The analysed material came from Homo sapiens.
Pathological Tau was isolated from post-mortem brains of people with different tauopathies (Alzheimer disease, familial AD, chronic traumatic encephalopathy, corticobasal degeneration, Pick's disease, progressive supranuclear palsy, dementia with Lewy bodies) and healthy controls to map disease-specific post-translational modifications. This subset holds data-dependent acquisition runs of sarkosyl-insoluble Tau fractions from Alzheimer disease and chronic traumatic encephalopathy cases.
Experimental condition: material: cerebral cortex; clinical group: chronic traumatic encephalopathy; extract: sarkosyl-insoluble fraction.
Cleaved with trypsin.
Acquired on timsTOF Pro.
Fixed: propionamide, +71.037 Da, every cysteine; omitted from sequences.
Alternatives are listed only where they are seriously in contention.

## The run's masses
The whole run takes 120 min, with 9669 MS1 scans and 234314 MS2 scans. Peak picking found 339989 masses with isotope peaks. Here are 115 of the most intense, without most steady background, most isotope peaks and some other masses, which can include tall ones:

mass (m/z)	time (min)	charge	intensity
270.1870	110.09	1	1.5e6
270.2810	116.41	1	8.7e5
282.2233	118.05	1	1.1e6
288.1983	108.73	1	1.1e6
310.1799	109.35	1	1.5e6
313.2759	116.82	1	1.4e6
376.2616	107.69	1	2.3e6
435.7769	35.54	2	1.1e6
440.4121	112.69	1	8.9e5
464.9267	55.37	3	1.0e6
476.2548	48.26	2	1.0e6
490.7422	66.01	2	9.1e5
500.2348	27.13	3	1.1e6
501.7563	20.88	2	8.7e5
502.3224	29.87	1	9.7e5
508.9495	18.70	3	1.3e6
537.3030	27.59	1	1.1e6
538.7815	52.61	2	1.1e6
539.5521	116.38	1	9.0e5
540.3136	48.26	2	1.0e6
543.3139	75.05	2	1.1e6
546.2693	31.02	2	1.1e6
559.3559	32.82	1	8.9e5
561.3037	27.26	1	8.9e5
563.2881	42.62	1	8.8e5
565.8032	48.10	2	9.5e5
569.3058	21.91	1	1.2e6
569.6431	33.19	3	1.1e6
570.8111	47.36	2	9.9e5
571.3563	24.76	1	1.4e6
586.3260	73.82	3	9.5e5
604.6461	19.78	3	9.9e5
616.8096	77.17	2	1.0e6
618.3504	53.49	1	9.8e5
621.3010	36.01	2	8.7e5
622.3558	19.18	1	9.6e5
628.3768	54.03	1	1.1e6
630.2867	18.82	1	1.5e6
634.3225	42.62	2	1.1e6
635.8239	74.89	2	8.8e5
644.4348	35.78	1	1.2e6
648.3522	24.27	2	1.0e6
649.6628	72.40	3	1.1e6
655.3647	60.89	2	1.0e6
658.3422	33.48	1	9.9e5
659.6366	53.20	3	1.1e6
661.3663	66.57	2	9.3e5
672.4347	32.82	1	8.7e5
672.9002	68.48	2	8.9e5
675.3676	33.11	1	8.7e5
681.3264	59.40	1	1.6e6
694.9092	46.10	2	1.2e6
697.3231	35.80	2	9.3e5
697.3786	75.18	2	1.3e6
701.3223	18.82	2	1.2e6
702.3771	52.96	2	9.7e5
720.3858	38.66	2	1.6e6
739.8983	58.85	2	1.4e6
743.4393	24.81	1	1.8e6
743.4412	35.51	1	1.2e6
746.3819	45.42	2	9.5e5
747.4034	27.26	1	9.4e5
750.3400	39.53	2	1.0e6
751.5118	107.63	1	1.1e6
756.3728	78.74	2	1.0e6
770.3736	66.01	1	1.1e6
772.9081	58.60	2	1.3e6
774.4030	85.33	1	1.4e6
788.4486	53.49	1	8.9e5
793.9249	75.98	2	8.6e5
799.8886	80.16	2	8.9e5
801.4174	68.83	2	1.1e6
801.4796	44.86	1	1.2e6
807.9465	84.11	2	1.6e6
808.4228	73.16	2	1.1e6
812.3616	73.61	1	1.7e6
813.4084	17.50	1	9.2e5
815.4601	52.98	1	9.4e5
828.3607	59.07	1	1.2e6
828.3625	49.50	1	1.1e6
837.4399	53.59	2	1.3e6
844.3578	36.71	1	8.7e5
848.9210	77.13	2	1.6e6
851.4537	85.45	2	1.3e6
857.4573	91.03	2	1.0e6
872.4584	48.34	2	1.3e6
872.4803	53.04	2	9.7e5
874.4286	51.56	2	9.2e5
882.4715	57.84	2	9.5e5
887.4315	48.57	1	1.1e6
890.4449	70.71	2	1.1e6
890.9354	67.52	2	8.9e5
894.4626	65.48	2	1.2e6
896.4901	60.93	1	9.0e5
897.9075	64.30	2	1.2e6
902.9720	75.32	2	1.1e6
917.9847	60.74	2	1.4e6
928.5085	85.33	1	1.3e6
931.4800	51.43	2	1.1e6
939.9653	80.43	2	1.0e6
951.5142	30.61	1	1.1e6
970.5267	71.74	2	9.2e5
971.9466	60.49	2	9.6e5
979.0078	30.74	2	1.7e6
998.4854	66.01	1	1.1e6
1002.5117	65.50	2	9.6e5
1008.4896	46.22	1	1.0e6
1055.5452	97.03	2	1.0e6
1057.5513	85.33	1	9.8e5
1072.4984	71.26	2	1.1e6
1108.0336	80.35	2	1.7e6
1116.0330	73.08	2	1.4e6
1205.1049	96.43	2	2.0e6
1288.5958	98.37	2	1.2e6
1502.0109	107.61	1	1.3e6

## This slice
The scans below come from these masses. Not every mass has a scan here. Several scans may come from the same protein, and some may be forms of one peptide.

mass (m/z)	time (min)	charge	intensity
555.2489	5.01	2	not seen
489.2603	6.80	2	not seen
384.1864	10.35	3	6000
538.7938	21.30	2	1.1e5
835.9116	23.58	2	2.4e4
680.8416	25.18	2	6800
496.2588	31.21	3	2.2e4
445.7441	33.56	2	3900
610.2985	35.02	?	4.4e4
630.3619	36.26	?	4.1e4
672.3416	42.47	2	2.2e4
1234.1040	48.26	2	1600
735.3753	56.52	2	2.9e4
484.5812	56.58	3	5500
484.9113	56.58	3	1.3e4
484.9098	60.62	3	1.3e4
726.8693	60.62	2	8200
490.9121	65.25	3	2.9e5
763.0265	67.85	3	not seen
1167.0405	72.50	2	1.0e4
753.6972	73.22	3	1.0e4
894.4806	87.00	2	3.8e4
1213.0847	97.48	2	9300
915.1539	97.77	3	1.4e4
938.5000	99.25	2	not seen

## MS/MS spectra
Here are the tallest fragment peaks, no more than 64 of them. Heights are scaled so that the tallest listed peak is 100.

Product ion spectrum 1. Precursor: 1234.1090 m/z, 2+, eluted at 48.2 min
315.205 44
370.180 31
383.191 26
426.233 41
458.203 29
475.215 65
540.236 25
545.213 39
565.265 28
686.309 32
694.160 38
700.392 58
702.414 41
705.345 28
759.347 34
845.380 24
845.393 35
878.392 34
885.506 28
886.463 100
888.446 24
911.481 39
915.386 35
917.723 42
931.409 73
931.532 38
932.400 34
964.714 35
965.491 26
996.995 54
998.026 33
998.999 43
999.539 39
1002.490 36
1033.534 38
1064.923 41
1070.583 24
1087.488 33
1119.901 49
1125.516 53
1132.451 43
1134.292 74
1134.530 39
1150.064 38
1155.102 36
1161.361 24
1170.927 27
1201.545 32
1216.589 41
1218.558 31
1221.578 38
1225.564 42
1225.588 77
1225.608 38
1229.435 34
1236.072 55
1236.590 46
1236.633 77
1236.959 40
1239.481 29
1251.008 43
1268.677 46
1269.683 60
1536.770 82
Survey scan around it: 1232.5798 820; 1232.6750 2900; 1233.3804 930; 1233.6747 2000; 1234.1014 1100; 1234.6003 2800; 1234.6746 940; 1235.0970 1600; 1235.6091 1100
Peak labels:
y3 +APK	315.205
y7	700.392
y9 +AN[+0.9840]	886.463
y10 +L	999.539
y11 +A	1070.583
y13 +PT	1268.677
y21(2+)	996.995
b5	475.215
b7 +PN	686.309
b10 +ASS	931.409
y4-NH3	426.233
parent-NH3(2+)	1225.588
y13 13C	1269.683
Candidates, best first: {"GTSQTPNASSPGNPTALAN[+0.9840]GTVQAPK": "90%"}
Protein: Lysophospholipid acyltransferase LPCAT4 (LPCAT4, Q643R3)

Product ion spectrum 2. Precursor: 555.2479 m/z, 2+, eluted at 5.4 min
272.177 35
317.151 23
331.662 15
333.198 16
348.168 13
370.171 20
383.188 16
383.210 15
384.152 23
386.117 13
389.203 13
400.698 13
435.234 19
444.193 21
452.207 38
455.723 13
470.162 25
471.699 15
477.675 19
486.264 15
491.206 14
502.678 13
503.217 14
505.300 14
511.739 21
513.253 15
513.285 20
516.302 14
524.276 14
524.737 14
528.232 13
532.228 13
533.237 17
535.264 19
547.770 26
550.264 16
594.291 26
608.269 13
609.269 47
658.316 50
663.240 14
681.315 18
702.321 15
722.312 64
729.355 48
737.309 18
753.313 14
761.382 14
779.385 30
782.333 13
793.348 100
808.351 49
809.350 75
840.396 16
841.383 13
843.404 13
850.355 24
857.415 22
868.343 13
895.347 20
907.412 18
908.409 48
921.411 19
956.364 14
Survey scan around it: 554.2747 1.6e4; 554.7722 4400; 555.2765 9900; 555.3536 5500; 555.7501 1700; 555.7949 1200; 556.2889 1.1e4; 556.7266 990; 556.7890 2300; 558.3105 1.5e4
Peak labels:
y3 +LM[+15.9949]R	435.234
y4 +D	550.264
y6 +GD	722.312
y7 +A	793.348
y8 +Q	921.411
y9(2+) +T	511.739
b3 +STQ	317.151
y4-CH4SO	486.264
y4-NH3	533.237
y6-CH4SO	658.316
y7-CH4SO	729.355
y8-CH4SO	857.415
y8-H2O(2+)	452.207
y9-NH3(2+)	503.217
b4-H2O	370.171
Candidates, best first: {"STQAGDDLM[+15.9949]R": "99%"}
Protein: Growth arrest-specific protein 7 (GAS7, O60861)

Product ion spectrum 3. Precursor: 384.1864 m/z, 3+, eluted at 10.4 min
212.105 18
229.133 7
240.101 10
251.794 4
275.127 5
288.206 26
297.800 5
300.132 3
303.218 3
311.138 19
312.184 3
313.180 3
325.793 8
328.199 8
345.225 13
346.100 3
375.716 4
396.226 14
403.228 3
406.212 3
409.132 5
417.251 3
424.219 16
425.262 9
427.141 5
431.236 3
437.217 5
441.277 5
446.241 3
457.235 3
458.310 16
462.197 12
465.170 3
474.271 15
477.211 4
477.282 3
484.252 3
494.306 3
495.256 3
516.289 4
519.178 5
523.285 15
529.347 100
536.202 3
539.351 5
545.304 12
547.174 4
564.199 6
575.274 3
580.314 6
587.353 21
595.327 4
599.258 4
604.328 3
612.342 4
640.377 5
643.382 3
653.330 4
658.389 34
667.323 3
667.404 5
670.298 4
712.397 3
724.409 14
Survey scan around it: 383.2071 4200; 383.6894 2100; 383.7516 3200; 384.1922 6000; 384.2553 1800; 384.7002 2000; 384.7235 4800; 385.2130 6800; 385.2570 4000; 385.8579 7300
Peak labels:
y2 +LR	288.206
y3 +D	403.228
y4 +A	474.271
y5 +I	587.353
y6 +H	724.409
y7(2+) +H	431.236
b3 +CDH	427.141
b4 +H	564.199
y4-NH3	457.235
b3-H2O	409.132
a4	536.202
Candidates, best first: {"CDHHIADLR": "99%"}
Protein: Growth arrest-specific protein 7 (GAS7, O60861)

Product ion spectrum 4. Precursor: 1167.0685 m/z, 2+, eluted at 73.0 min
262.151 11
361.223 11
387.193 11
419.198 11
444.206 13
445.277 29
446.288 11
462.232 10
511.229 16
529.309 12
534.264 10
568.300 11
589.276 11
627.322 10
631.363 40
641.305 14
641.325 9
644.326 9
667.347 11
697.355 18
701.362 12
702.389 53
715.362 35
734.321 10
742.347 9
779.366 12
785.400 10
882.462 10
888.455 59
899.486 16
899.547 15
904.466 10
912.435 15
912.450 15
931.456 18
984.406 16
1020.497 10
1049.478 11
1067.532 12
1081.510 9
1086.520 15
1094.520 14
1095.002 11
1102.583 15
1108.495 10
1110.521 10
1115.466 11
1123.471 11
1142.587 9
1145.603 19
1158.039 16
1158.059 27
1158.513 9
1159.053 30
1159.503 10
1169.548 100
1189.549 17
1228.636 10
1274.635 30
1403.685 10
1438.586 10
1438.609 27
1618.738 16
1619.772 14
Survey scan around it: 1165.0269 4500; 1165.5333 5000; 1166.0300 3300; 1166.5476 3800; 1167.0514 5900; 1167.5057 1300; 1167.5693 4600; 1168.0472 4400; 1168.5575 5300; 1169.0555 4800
Peak labels:
y4	445.277
y5 +W	631.363
y6 +A	702.389
y8 +GE	888.455
y11 +GSL	1145.603
y12 +E	1274.635
y13 +E	1403.685
y21(2+)	1110.521
b4	444.206
b6 +SL	644.326
b7 +A	715.362
b7-H2O	697.355
b9-H2O	912.435
parent-H2O(2+)	1158.059
Candidates, best first: {"LSQN[+0.9840]SLASQEEGSLGEAWAQVK": "90%", "LSQ[+0.9840]NSLASQEEGSLGEAWAQVK": "10%"}
Protein: Growth arrest-specific protein 7 (GAS7, O60861)

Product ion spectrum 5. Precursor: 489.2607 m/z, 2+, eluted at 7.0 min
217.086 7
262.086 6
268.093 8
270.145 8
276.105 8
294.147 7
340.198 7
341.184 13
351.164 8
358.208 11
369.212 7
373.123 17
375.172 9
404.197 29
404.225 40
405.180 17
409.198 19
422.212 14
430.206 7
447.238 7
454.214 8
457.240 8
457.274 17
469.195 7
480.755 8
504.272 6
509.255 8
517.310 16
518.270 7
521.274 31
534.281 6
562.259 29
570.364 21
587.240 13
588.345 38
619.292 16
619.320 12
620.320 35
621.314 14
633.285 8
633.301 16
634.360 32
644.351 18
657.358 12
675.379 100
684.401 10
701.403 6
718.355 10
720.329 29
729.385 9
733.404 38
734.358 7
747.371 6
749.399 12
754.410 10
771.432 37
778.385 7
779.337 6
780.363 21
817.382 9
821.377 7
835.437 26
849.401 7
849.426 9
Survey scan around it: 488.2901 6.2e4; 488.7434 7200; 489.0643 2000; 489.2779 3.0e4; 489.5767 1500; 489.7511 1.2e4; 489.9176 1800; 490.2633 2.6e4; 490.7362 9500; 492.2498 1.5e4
Peak labels:
y2 +M[+15.9949]K	294.147
y3 +Q	422.212
y4 +V	521.274
y5 +I	634.360
y7 +SN	835.437
b5	457.240
y3-CH4SO	358.208
y3-H2O	404.197
y3-NH3	405.180
y4-CH4SO	457.274
y5-CH4SO	570.364
y6-CH4SO	684.401
y7-CH4SO	771.432
Candidates, best first: {"AASNIVQM[+15.9949]K": "85%", "anything else": "15%"}
Protein: Proteasome subunit beta type-2 (PSMB2, P49721)

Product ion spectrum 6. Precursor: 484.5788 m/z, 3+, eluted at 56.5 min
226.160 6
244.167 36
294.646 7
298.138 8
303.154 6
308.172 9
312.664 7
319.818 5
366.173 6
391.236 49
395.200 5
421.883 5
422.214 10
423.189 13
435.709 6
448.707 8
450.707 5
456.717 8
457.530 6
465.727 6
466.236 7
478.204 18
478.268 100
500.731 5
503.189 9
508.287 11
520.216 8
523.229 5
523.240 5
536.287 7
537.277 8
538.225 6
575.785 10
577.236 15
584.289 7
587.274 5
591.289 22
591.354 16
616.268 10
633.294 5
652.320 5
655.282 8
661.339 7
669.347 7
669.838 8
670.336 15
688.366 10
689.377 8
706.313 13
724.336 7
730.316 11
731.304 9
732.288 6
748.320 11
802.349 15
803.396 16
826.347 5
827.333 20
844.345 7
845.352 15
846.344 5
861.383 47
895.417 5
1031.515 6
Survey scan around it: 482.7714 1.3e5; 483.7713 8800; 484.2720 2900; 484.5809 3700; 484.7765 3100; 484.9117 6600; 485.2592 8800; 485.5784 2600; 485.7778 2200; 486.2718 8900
Peak labels:
y2 +PK	244.167
y3 +F	391.236
y4 +S	478.268
y5 +I	591.354
y10(2+)	584.289
y12(2+) +GI	669.347
b4	422.214
b8	861.383
y6-NH3	688.366
y7-NH3	803.396
y10-NH3(2+)	575.785
b7-NH3	730.316
b8-NH3	844.345
int(GIH)	308.172
Candidates, best first: {"NGIHD[-18.0106]LDNISFPK": "45%", "NGIHDLD[-18.0106]NISFPK": "40%", "anything else": "15%"}
Protein: Proteasome subunit beta type-2 (PSMB2, P49721)

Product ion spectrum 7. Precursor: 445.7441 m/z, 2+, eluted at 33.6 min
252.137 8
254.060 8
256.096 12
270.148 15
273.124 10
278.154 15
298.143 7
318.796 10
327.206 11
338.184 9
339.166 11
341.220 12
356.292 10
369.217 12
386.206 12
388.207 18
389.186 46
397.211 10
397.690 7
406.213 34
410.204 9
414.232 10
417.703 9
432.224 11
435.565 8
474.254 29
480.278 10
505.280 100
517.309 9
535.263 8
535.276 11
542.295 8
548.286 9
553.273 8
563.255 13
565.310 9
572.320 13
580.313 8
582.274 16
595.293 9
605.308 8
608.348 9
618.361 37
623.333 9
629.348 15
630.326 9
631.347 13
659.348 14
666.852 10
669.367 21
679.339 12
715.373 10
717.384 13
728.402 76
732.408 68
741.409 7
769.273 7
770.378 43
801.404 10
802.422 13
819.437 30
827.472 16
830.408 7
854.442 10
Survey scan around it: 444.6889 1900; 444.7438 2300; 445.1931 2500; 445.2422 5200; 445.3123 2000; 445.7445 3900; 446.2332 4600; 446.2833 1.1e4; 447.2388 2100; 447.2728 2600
Peak labels:
y2 +MK	278.154
y3 +Q	406.213
y4 +V	505.280
y5 +I	618.361
y6 +N	732.408
y7 +S	819.437
b3 +ASN	273.124
b4 +I	386.206
y3-NH3	389.186
y6-NH3	715.373
y7-NH3	802.422
b3-NH3	256.096
int(IVQ)	341.220
Candidates, best first: {"ASNIVQMK": "99%"}
Protein: Proteasome subunit beta type-2 (PSMB2, P49721)

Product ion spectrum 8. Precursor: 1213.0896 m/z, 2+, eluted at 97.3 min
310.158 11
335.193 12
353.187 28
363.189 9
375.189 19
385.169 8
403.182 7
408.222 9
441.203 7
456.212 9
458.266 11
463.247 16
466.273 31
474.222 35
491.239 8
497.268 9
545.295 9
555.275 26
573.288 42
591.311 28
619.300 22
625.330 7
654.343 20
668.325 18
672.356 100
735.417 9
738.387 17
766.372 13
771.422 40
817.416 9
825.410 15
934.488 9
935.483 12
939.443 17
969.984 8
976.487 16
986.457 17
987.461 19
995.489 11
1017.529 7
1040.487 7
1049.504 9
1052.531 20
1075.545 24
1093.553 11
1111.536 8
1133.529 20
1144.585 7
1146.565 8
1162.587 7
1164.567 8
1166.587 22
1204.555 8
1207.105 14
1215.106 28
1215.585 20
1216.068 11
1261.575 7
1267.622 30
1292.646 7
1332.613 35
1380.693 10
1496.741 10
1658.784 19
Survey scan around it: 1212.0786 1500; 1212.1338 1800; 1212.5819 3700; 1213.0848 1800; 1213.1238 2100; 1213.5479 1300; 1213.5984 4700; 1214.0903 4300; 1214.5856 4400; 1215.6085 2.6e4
Peak labels:
y3 +DTK	363.189
y4 +Q	491.239
y5 +Q	619.300
y6 +F	766.372
y8 +GY	986.457
y9 +F	1133.529
y10 +A	1204.555
y11 +G	1261.575
y12 +A	1332.613
b3 +[-17.0265]-QLQ	353.187
b4 +L	466.273
b6 +SD	668.325
b10	1093.553
b11 +A	1164.567
b13 +GA	1292.646
b15 +FG	1496.741
y4-NH3	474.222
b9-H2O	976.487
b10-H2O	1075.545
b11-H2O	1146.565
int(PQTVA)	497.268
y8 13C	987.461
Candidates, best first: {"[-17.0265]-QLQLSDPQTVAGAFGYFQQDTK": "99%"}
Protein: Lysophospholipid acyltransferase LPCAT4 (LPCAT4, Q643R3)

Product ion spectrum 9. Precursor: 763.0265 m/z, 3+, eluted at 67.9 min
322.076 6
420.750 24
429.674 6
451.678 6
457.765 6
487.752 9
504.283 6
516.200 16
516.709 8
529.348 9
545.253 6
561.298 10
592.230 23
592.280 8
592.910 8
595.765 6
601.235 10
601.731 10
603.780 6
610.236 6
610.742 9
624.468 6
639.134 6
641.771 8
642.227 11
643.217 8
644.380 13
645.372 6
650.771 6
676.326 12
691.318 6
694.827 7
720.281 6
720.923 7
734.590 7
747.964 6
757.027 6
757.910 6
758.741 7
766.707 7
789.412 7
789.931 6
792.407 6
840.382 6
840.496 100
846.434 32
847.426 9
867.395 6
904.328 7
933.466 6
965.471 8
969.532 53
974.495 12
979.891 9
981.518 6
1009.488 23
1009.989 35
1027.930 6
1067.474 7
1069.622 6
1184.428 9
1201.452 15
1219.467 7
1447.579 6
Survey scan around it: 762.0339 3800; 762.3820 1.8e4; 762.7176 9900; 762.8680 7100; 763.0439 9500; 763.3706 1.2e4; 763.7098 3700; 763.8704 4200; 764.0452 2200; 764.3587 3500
Peak labels: none made
Candidates, best first: unidentified

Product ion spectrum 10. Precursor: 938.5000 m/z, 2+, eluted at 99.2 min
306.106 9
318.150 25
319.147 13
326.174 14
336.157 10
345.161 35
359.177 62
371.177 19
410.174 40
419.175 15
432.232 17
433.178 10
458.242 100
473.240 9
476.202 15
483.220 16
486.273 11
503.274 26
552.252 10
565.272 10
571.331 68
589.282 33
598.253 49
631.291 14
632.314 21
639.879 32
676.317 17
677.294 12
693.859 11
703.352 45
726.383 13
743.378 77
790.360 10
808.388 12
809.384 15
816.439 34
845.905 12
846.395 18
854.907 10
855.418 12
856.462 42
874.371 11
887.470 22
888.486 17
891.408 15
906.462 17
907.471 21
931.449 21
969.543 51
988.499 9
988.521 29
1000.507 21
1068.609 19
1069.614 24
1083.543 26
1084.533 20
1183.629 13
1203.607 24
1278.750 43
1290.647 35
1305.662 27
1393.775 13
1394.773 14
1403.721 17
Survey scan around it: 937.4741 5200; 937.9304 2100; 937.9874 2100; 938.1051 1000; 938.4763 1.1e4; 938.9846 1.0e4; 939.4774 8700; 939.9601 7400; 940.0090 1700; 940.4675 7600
Peak labels:
y6	743.378
y7 +L	856.462
y8 +L	969.543
y9 +V	1068.609
y11 +PI	1278.750
y11(2+)	639.879
y12 +D	1393.775
b3 +STF	336.157
b4 +F	483.220
b5 +D	598.253
b7 +PI	808.388
b3-H2O	318.150
b6-H2O	677.294
int(DPI)	326.174
int(FFD)	410.174
int(FDPI)	473.240
y9 13C	1069.614
y12 13C	1394.773
Candidates, best first: {"STFFDPIVLLPCDLPK": "90%"}
Protein: Lysophospholipid acyltransferase LPCAT4 (LPCAT4, Q643R3)

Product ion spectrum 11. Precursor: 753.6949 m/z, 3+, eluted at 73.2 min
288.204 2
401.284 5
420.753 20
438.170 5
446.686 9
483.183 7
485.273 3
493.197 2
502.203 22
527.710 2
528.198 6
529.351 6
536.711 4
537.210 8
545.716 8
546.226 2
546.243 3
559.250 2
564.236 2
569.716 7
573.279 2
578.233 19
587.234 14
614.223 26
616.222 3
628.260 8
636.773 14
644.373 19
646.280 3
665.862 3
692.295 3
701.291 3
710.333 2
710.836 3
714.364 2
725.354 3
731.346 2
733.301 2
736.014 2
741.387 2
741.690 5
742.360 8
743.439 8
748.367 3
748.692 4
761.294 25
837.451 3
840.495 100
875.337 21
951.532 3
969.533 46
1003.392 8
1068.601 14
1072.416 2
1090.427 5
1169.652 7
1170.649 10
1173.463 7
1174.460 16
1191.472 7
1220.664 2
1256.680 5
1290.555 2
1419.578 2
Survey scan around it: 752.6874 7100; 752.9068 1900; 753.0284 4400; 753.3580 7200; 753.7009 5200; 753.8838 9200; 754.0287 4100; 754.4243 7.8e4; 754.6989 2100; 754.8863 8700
Peak labels:
y2 +LR	288.204
y3 +L	401.284
y4 +Q	529.351
y5 +D	644.373
y6 +V	743.439
y7 +P	840.495
y7(2+)	420.753
y8 +E	969.533
y8(2+)	485.273
y9 +V	1068.601
y10 +T	1169.652
y11 +S	1256.680
b4	483.183
b5 +M	614.223
b6 +F	761.294
b7 +N	875.337
b7(2+)	438.170
b8 +Q	1003.392
b8(2+)	502.203
b9 +S	1090.427
b9(2+)	545.716
b10 +T	1191.472
b11 +V	1290.555
b12 +E	1419.578
y8-H2O	951.532
y13-NH3(2+)	741.387
b8-H2O(2+)	493.197
b9-H2O	1072.416
b9-H2O(2+)	536.711
b9-NH3(2+)	537.210
b10-H2O	1173.463
b10-NH3	1174.460
b10-H2O(2+)	587.234
b11-H2O(2+)	636.773
b12-H2O(2+)	701.291
a6	733.301
y10 13C	1170.649
Candidates, best first: {"HETDMFNQSTVEPVDQLLR": "99%"}
Protein: Growth arrest-specific protein 7 (GAS7, O60861)

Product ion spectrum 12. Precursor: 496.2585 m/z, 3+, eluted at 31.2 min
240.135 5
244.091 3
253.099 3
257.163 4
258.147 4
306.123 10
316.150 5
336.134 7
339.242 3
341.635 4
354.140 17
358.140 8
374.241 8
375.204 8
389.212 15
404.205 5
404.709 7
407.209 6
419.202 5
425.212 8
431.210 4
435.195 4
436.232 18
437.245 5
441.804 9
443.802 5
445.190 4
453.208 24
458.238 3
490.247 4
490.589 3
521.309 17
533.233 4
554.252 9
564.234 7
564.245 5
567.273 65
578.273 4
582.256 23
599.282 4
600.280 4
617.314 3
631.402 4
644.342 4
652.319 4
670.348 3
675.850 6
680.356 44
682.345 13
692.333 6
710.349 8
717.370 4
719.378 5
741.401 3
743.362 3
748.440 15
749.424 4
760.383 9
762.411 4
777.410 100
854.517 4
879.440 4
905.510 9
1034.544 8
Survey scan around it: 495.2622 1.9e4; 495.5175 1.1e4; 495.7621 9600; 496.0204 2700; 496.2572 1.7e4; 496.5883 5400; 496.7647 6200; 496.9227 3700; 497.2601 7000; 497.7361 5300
Peak labels:
y3 +NFR	436.232
y4 +M	567.273
y5 +L	680.356
y6 +P	777.410
y6(2+)	389.212
y7 +K	905.510
y8 +E	1034.544
b3 +HSE	354.140
b4 +V	453.208
b5 +E	582.256
b6 +K	710.349
b7(2+) +P	404.205
y3-NH3	419.202
y6-NH3	760.383
b3-H2O	336.134
b4-H2O	435.195
b5-H2O	564.245
b6-H2O	692.333
a4	425.212
parent-H2O(3+)	490.247
int(EK-H2O)	240.135
int(EK)	258.147
int(SEV)	316.150
int(KPL)	339.242
Candidates, best first: {"HSEVEKPLMNFR": "99%"}
Protein: Growth arrest-specific protein 7 (GAS7, O60861)

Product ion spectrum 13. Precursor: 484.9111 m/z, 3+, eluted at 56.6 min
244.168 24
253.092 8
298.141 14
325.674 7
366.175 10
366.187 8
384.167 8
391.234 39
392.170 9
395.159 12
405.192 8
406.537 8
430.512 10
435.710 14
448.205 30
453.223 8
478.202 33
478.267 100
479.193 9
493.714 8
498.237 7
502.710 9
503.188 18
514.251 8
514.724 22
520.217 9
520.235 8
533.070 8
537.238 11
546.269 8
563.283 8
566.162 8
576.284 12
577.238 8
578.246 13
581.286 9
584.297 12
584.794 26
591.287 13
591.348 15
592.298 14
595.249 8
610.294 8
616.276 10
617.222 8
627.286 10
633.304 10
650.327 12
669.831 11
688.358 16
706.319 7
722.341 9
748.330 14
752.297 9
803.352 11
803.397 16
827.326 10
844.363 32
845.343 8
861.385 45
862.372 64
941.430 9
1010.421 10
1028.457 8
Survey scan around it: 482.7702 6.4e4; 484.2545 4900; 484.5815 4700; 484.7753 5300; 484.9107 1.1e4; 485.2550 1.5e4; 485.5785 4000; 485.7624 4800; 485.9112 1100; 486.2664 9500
Peak labels:
y2 +PK	244.168
y3 +F	391.234
y4 +S	478.267
y5 +I	591.348
y6 +N[-17.0265]	688.358
y7 +D	803.397
y10(2+) +HDL	584.794
y12(2+) +GI	669.831
b5	537.238
b6 +L	650.327
b8 +DN[-17.0265]	862.372
b4-NH3	405.192
b5-NH3	520.217
b6-NH3	633.304
b7-NH3	748.330
b8-H2O	844.363
b8-NH3	845.343
int(HD)	253.092
int(N[-17.0265]IS)	298.141
int(IHD)	366.175
Candidates, best first: {"NGIHDLDN[-17.0265]ISFPK": "70%", "anything else": "30%"}
Protein: Proteasome subunit beta type-2 (PSMB2, P49721), if the peptide is right

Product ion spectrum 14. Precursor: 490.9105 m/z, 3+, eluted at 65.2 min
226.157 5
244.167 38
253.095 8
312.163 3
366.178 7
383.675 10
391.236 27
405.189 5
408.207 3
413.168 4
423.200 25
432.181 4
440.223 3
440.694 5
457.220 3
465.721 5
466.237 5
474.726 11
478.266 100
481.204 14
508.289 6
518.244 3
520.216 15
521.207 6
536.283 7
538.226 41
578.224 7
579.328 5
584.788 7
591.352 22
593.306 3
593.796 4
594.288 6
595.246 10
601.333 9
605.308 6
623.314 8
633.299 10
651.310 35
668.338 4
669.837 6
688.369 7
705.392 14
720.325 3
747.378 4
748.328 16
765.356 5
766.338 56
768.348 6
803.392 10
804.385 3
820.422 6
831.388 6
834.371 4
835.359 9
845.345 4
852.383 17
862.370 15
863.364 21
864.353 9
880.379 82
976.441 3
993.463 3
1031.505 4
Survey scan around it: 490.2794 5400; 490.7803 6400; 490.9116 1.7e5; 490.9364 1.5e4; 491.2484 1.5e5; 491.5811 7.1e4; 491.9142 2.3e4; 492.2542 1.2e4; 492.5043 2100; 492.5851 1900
Peak labels:
y2 +PK	244.167
y3 +F	391.236
y4 +S	478.266
y5 +I	591.352
y6 +N	705.392
y7 +D	820.422
y10(2+) +HDL	593.306
b4	423.200
b5 +D	538.226
b6 +L	651.310
b7 +D	766.338
b7(2+)	383.675
b8 +N	880.379
b8(2+)	440.694
b9 +I	993.463
y2-H2O	226.157
y6-NH3	688.369
y7-NH3	803.392
y9-NH3	1031.505
y10-NH3(2+)	584.788
y12-NH3(2+)	669.837
b4-H2O	405.189
b5-H2O	520.216
b5-NH3	521.207
b6-H2O	633.299
b7-H2O	748.328
b8-H2O	862.370
b8-NH3	863.364
b8-NH3(2+)	432.181
b9-NH3	976.441
a6	623.314
a8	852.383
int(HD)	253.095
int(IHD)	366.178
int(HDLD)	481.204
Candidates, best first: {"N[+0.9840]GIHDLDNISFPK": "98%"}
Protein: Proteasome subunit beta type-2 (PSMB2, P49721)

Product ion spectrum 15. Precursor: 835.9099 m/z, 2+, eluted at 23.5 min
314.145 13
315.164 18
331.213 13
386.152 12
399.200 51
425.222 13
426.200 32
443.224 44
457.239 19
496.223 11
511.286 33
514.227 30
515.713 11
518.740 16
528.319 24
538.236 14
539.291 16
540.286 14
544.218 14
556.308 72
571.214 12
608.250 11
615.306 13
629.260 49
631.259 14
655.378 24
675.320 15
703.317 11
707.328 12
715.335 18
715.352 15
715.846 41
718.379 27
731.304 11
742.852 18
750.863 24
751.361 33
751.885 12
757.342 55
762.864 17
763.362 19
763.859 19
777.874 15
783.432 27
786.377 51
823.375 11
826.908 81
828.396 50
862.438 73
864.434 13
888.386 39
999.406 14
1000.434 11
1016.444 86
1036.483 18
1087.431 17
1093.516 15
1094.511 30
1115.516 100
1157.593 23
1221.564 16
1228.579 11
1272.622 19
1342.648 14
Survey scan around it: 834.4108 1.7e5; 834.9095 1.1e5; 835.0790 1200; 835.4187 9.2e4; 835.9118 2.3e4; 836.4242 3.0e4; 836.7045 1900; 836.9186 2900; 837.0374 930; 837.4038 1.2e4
Peak labels:
y3 +HDK	399.200
y4 +D	514.227
y5 +D	629.260
y6 +K	757.342
y7 +M	888.386
y8 +Q	1016.444
y9 +V	1115.516
y10 +I	1228.579
y11 +N	1342.648
y12(2+) +S	715.335
y13(2+) +A	750.863
y14(2+) +A	786.377
b5	443.224
b6 +I	556.308
b7 +V	655.378
b8 +Q	783.432
b11 +MKD	1157.593
b12 +D	1272.622
b14(2+) +HD	762.864
y4-H2O	496.223
y8-NH3	999.406
y14-NH3(2+)	777.874
b5-H2O	425.222
b5-NH3	426.200
b6-NH3	539.291
parent-H2O(2+)	826.908
int(SNI)	315.164
y13(2+) 13C	751.361
b14(2+) 13C	763.362
b14(2+) 13C2	763.859
Candidates, best first: {"VAASNIVQMKDDHDK": "99%"}
Protein: Proteasome subunit beta type-2 (PSMB2, P49721)

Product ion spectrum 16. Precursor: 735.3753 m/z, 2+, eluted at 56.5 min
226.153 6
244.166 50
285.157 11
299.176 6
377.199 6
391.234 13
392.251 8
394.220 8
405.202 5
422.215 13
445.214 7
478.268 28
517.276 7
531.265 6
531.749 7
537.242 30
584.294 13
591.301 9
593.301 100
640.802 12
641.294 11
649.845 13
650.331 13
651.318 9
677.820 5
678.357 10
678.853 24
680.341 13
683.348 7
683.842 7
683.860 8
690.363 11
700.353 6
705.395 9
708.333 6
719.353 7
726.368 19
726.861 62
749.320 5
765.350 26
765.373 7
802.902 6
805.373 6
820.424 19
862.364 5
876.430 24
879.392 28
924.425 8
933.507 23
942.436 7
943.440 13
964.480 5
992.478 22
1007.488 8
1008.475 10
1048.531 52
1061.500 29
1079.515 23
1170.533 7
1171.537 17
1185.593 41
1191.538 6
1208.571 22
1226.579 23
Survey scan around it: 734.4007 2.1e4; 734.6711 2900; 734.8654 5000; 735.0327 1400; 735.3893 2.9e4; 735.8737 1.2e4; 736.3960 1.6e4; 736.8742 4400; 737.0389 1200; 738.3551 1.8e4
Relative to scan 14, the neutral mass is about 0.97 Da lighter. The peaks in common include that scan's y2, y3, y4, y6, y7 and y10(2+). Moved by the same mass: that scan's b5 to 537.242, b6 to 650.331, b7 to 765.350, b8 to 879.392, b9 to 992.478.
Peak labels:
y2 +PK	244.166
y3 +F	391.234
y4 +S	478.268
y6 +NI	705.395
y7 +D	820.424
y8 +L	933.507
y9 +D	1048.531
y10 +H	1185.593
y10(2+)	593.301
y11(2+) +I	649.845
y12(2+) +G	678.357
b3 +NGI	285.157
b4 +H	422.215
b5 +D	537.242
b6 +L	650.331
b7 +D	765.350
b8 +N	879.392
b9 +I	992.478
b10 +S	1079.515
b11 +F	1226.579
y2-H2O	226.153
y10-H2O(2+)	584.294
b8-NH3	862.364
b10-H2O	1061.500
b10-NH3(2+)	531.749
b11-H2O	1208.571
a4	394.220
parent-H2O(2+)	726.368
parent-NH3(2+)	726.861
Candidates, best first: {"NGIHDLDNISFPK": "99%"}
Protein: Proteasome subunit beta type-2 (PSMB2, P49721)

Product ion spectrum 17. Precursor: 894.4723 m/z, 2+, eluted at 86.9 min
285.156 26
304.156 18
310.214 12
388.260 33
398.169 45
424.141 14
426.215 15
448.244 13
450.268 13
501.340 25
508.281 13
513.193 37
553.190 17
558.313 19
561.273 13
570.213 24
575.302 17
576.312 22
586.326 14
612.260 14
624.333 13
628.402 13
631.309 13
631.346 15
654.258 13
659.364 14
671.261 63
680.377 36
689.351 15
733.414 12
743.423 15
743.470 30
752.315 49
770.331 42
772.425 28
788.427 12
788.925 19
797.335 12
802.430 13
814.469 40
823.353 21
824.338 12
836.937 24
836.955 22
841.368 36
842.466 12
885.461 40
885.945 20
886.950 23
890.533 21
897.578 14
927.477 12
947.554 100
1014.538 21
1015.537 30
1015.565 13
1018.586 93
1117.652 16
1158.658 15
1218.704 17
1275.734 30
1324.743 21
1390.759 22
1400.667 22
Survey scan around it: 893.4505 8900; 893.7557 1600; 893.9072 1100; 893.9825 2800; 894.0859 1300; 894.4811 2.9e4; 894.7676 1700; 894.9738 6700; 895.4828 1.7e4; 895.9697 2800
Peak labels:
y3 +LQK	388.260
y4 +L	501.340
y6 +EL	743.470
y7 +F	890.533
y8 +G	947.554
y9 +A	1018.586
y10 +V	1117.652
y11 +T	1218.704
y12 +G	1275.734
y13 +N[+0.9840]	1390.759
y15(2+) +QG	788.427
y16(2+) +P	836.955
b4	398.169
b5 +N[+0.9840]	513.193
b6 +G	570.213
b7 +T	671.261
b8 +V	770.331
b9 +A	841.368
b14	1400.667
b6-NH3	553.190
b8-H2O	752.315
b9-H2O	823.353
b9-NH3	824.338
parent-H2O(2+)	885.461
parent-NH3(2+)	885.945
y15(2+) 13C	788.925
Candidates, best first: {"DPQGN[+0.9840]GTVAGFELLLQK": "95%"}
Protein: Growth arrest-specific protein 7 (GAS7, O60861)

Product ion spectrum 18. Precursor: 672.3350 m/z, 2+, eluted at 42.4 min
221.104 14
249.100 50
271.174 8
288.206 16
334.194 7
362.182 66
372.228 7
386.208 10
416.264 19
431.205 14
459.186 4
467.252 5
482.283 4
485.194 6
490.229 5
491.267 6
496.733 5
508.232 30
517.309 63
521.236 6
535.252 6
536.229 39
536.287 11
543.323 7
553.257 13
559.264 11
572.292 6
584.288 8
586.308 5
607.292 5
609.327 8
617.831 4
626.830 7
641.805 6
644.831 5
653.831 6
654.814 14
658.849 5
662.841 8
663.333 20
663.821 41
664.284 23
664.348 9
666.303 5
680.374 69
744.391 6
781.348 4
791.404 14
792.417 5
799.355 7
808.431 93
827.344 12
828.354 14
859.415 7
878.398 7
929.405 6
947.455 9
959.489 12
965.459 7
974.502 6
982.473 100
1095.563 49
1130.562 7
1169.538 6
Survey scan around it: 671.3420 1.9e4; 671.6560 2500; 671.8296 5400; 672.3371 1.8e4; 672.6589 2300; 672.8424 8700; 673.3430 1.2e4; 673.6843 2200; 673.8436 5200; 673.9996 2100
Peak labels:
y2 +LR	288.206
y3 +Q	416.264
y4 +T	517.309
y5 +Y	680.374
y6 +Q	808.431
y7 +C	982.473
y8 +L	1095.563
b2 +[-17.0265]-QH	249.100
b3 +L	362.182
b4 +C	536.229
b5 +Q	664.284
b6 +Y	827.344
b9 +TQL	1169.538
y2-NH3	271.174
y6-NH3	791.404
y7-NH3	965.459
a2	221.104
a4	508.232
a6	799.355
parent-H2O(2+)	663.333
parent-NH3(2+)	663.821
int(QYTQ)	521.236
int(HLCQ)	553.257
Candidates, best first: {"[-17.0265]-QHLCQYTQLR": "99%"}
Protein: Growth arrest-specific protein 7 (GAS7, O60861)

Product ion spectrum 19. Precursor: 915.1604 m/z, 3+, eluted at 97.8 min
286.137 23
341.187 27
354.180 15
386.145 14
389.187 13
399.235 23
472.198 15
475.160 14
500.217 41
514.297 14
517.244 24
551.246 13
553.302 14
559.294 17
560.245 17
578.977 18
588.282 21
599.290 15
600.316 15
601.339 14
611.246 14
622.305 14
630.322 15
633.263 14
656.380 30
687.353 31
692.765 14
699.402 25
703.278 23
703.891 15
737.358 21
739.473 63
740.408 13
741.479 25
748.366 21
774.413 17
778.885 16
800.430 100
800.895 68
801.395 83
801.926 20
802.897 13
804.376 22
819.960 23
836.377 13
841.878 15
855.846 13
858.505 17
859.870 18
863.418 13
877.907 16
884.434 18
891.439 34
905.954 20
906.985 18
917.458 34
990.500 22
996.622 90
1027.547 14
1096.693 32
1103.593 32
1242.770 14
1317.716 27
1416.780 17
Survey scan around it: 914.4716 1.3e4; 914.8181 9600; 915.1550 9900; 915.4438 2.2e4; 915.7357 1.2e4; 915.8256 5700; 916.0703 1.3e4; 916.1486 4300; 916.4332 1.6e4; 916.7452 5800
Peak labels:
y7	739.473
y10 +GSL	996.622
y12 +FV	1242.770
b5	517.244
b6 +L	630.322
b7 +G	687.353
b8 +I	800.430
b5-NH3	500.217
Candidates, best first: {"VM[+15.9949]AQALGIPATECEFVGSLPVIVVGR": "90%"}
Protein: Lysophospholipid acyltransferase LPCAT4 (LPCAT4, Q643R3)

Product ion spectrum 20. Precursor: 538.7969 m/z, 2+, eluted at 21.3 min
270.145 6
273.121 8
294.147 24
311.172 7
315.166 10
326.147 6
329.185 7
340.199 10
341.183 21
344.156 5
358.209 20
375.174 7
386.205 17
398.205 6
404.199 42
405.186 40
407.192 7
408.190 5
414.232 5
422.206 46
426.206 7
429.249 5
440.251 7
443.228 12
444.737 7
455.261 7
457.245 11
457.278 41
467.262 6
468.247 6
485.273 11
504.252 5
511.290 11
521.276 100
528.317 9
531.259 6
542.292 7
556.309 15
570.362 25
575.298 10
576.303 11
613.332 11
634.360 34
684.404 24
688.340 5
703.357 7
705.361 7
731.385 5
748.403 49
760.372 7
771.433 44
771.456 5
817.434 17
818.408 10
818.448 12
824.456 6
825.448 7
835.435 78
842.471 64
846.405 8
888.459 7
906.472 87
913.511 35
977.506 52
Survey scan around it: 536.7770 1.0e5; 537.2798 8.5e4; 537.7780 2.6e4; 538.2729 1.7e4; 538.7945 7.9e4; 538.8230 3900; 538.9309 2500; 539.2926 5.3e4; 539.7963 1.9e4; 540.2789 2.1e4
Relative to scan 5, the neutral mass is about 99.07 Da heavier. Recurring here: that scan's y2, y3, y4, y5 and y7. Moved by the same mass: scan 5's b5 to 556.309 (b6 here).
Peak labels:
y2 +M[+15.9949]K	294.147
y3 +Q	422.206
y4 +V	521.276
y5 +I	634.360
y6 +N	748.403
y7 +S	835.435
y8 +A	906.472
y9 +A	977.506
b4	329.185
b5 +N	443.228
b6 +I	556.309
y3-CH4SO	358.209
y3-H2O	404.199
y4-CH4SO	457.278
y4-NH3	504.252
y5-CH4SO	570.362
y6-CH4SO	684.404
y7-CH4SO	771.433
y7-NH3	818.408
y8-CH4SO	842.471
y8-H2O	888.459
y8-H2O(2+)	444.737
y9-CH4SO	913.511
b4-H2O	311.172
a6	528.317
int(ASN)	273.121
int(SNI)	315.166
int(AASN)	344.156
int(ASNI)	386.205
int(SNIV)	414.232
int(NIVQ)	455.261
Candidates, best first: {"VAASNIVQM[+15.9949]K": "99%"}
Protein: Proteasome subunit beta type-2 (PSMB2, P49721)

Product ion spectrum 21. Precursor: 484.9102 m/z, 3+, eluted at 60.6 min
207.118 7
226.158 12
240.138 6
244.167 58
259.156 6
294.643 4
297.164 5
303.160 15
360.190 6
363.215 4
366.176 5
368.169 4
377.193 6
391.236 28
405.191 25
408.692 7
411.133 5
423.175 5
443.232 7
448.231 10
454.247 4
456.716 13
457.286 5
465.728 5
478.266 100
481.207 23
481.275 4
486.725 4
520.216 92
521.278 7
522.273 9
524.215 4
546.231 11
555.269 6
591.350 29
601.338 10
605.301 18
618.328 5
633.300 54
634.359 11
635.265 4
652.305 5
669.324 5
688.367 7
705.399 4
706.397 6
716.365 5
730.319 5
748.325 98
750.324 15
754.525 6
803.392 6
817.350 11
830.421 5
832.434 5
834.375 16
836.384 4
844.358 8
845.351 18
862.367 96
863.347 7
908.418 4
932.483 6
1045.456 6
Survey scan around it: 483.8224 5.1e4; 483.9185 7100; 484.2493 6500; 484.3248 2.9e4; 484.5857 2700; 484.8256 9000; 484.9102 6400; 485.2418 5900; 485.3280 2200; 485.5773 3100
Against scan 16, this peptide measures about 17.03 Da lighter. Shared peaks include scan 16's y2, y3, y4 and y6. Shifted by that mass: scan 16's b4 to 405.191, b5 to 520.216, b6 to 633.300, b7 to 748.325, b8 to 862.367.
Peak labels:
y2 +PK	244.167
y3 +F	391.236
y4 +S	478.266
y5 +I	591.350
y6 +N	705.399
b4	405.191
b5 +D	520.216
b6 +L	633.300
b7 +D	748.325
b8 +N	862.367
y2-H2O	226.158
y6-NH3	688.367
y7-NH3	803.392
b7-H2O	730.319
b8-H2O	844.358
b8-NH3	845.351
b8-NH3(2+)	423.175
b10-NH3	1045.456
a3	240.138
a4	377.193
a6	605.301
a8	834.375
int(IHD)	366.176
int(HDLD)	481.207
Candidates, best first: {"N[-17.0265]GIHDLDNISFPK": "70%", "anything else": "30%"}
Protein: Proteasome subunit beta type-2 (PSMB2, P49721), if the peptide is right

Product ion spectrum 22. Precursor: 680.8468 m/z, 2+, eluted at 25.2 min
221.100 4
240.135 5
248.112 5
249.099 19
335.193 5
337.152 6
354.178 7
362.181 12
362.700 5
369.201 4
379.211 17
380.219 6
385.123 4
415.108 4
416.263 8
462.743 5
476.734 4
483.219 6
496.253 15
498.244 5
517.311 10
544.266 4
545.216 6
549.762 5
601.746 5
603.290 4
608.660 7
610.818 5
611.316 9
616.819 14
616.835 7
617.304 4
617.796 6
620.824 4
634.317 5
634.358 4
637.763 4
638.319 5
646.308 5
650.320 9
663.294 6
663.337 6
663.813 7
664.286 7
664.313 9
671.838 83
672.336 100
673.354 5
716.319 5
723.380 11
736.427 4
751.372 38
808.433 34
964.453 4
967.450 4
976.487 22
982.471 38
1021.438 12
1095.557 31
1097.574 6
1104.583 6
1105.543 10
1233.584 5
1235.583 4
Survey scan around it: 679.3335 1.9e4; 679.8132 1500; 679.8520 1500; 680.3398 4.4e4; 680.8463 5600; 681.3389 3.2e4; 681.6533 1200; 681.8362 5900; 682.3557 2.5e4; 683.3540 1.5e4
Against scan 18, the neutral mass is about 17.02 Da heavier. The peaks in common include scan 18's y3, y4, y6, y7 and y8. Shifted by that mass: scan 18's b3 to 379.211.
Peak labels:
y3 +QLR	416.263
y4 +T	517.311
y6 +QY	808.433
y7 +C	982.471
y8 +L	1095.557
y9(2+) +H	616.819
b3 +QHL	379.211
b2-H2O	248.112
b2-NH3	249.099
b3-NH3	362.181
b5-NH3	664.286
parent-H2O(2+)	671.838
parent-NH3(2+)	672.336
Candidates, best first: {"QHLCQYTQLR": "99%"}
Protein: Growth arrest-specific protein 7 (GAS7, O60861)

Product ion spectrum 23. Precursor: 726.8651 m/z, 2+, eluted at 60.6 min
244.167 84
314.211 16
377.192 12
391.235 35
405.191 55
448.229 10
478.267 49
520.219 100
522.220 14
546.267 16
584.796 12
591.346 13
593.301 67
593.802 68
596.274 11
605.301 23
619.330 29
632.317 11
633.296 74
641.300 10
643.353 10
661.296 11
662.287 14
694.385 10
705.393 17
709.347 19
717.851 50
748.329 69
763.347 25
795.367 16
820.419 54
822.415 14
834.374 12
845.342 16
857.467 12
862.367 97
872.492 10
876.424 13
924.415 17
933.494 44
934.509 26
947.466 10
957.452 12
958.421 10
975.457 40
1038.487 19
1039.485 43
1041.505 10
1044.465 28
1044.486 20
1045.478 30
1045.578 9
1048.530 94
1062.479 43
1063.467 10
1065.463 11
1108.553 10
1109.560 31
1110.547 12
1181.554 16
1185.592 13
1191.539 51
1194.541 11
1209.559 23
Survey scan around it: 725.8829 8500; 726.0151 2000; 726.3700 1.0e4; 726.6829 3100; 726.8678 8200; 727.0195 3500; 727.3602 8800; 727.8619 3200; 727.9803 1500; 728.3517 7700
Relative to scan 16, this peptide measures about 17.02 Da lighter. The peaks in common include scan 16's y3, y4, y6, y7, y8, y9, y10 and y10(2+). Moved by the same mass: that scan's b4 to 405.191, b5 to 520.219, b6 to 633.296, b7 to 748.329, b8 to 862.367.
Peak labels:
y2 +PK	244.167
y3 +F	391.235
y4 +S	478.267
y5 +I	591.346
y6 +N	705.393
y7 +D	820.419
y8 +L	933.494
y9 +D	1048.530
y10 +H	1185.592
y10(2+)	593.301
b4	405.191
b5 +D	520.219
b6 +L	633.296
b7 +D	748.329
b8 +N	862.367
b9 +I	975.457
b10 +S	1062.479
b11 +F	1209.559
y10-NH3(2+)	584.796
b8-NH3	845.342
b9-H2O	957.452
b9-NH3	958.421
b10-H2O	1044.465
b10-NH3	1045.478
b11-H2O	1191.539
b11-H2O(2+)	596.274
a4	377.192
a6	605.301
a8	834.374
a9	947.466
a11	1181.554
parent-H2O(2+)	717.851
y10(2+) 13C	593.802
Candidates, best first: {"N[-17.0265]GIHDLDNISFPK": "70%", "anything else": "30%"}
Protein: Proteasome subunit beta type-2 (PSMB2, P49721), if the peptide is right

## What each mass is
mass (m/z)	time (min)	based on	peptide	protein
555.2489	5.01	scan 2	STQAGDDLM[+15.9949]R	GAS7
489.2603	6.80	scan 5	AASNIVQM[+15.9949]K	PSMB2
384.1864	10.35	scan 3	CDHHIADLR	GAS7
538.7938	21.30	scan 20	VAASNIVQM[+15.9949]K	PSMB2
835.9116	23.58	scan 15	VAASNIVQMKDDHDK	PSMB2
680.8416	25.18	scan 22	QHLCQYTQLR	GAS7
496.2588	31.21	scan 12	HSEVEKPLMNFR	GAS7
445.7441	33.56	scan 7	ASNIVQMK	PSMB2
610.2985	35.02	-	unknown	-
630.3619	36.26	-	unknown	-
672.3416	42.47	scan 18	[-17.0265]-QHLCQYTQLR	GAS7
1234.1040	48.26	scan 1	GTSQTPNASSPGNPTALAN[+0.9840]GTVQAPK	LPCAT4
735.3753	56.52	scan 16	NGIHDLDNISFPK	PSMB2
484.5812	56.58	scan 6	NGIHD[-18.0106]LDNISFPK (site uncertain)	PSMB2
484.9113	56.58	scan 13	NGIHDLDN[-17.0265]ISFPK (uncertain)	PSMB2, if the peptide is right
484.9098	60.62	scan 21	N[-17.0265]GIHDLDNISFPK (uncertain)	PSMB2, if the peptide is right
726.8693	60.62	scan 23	N[-17.0265]GIHDLDNISFPK (uncertain)	PSMB2, if the peptide is right
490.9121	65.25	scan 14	N[+0.9840]GIHDLDNISFPK	PSMB2
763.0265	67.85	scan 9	unknown	-
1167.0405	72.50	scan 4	LSQN[+0.9840]SLASQEEGSLGEAWAQVK (site uncertain)	GAS7
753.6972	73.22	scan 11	HETDMFNQSTVEPVDQLLR	GAS7
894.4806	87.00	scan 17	DPQGN[+0.9840]GTVAGFELLLQK	GAS7
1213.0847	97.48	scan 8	[-17.0265]-QLQLSDPQTVAGAFGYFQQDTK	LPCAT4
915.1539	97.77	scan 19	VM[+15.9949]AQALGIPATECEFVGSLPVIVVGR	LPCAT4
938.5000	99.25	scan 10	STFFDPIVLLPCDLPK	LPCAT4

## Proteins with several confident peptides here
- Scans 1, 8, 10 and 19: 4 peptides of Lysophospholipid acyltransferase LPCAT4 (LPCAT4, Q643R3). These scans cover residues 130-145, 292-317, 363-384 and 495-520 of its 524 residues.
- Scans 2, 3, 4, 11, 12, 17, 18 and 22: 7 peptides of Growth arrest-specific protein 7 (GAS7, O60861). These scans cover residues 210-226, 258-279, 297-308, 318-326, 376-385 and 421-449 of its 476 residues.
- Scans 5, 6, 7, 14, 15, 16 and 20: 5 peptides of Proteasome subunit beta type-2 (PSMB2, P49721). These scans cover residues 20-34 and 186-198 of its 201 residues. Scans 13, 21 and 23 may belong here too.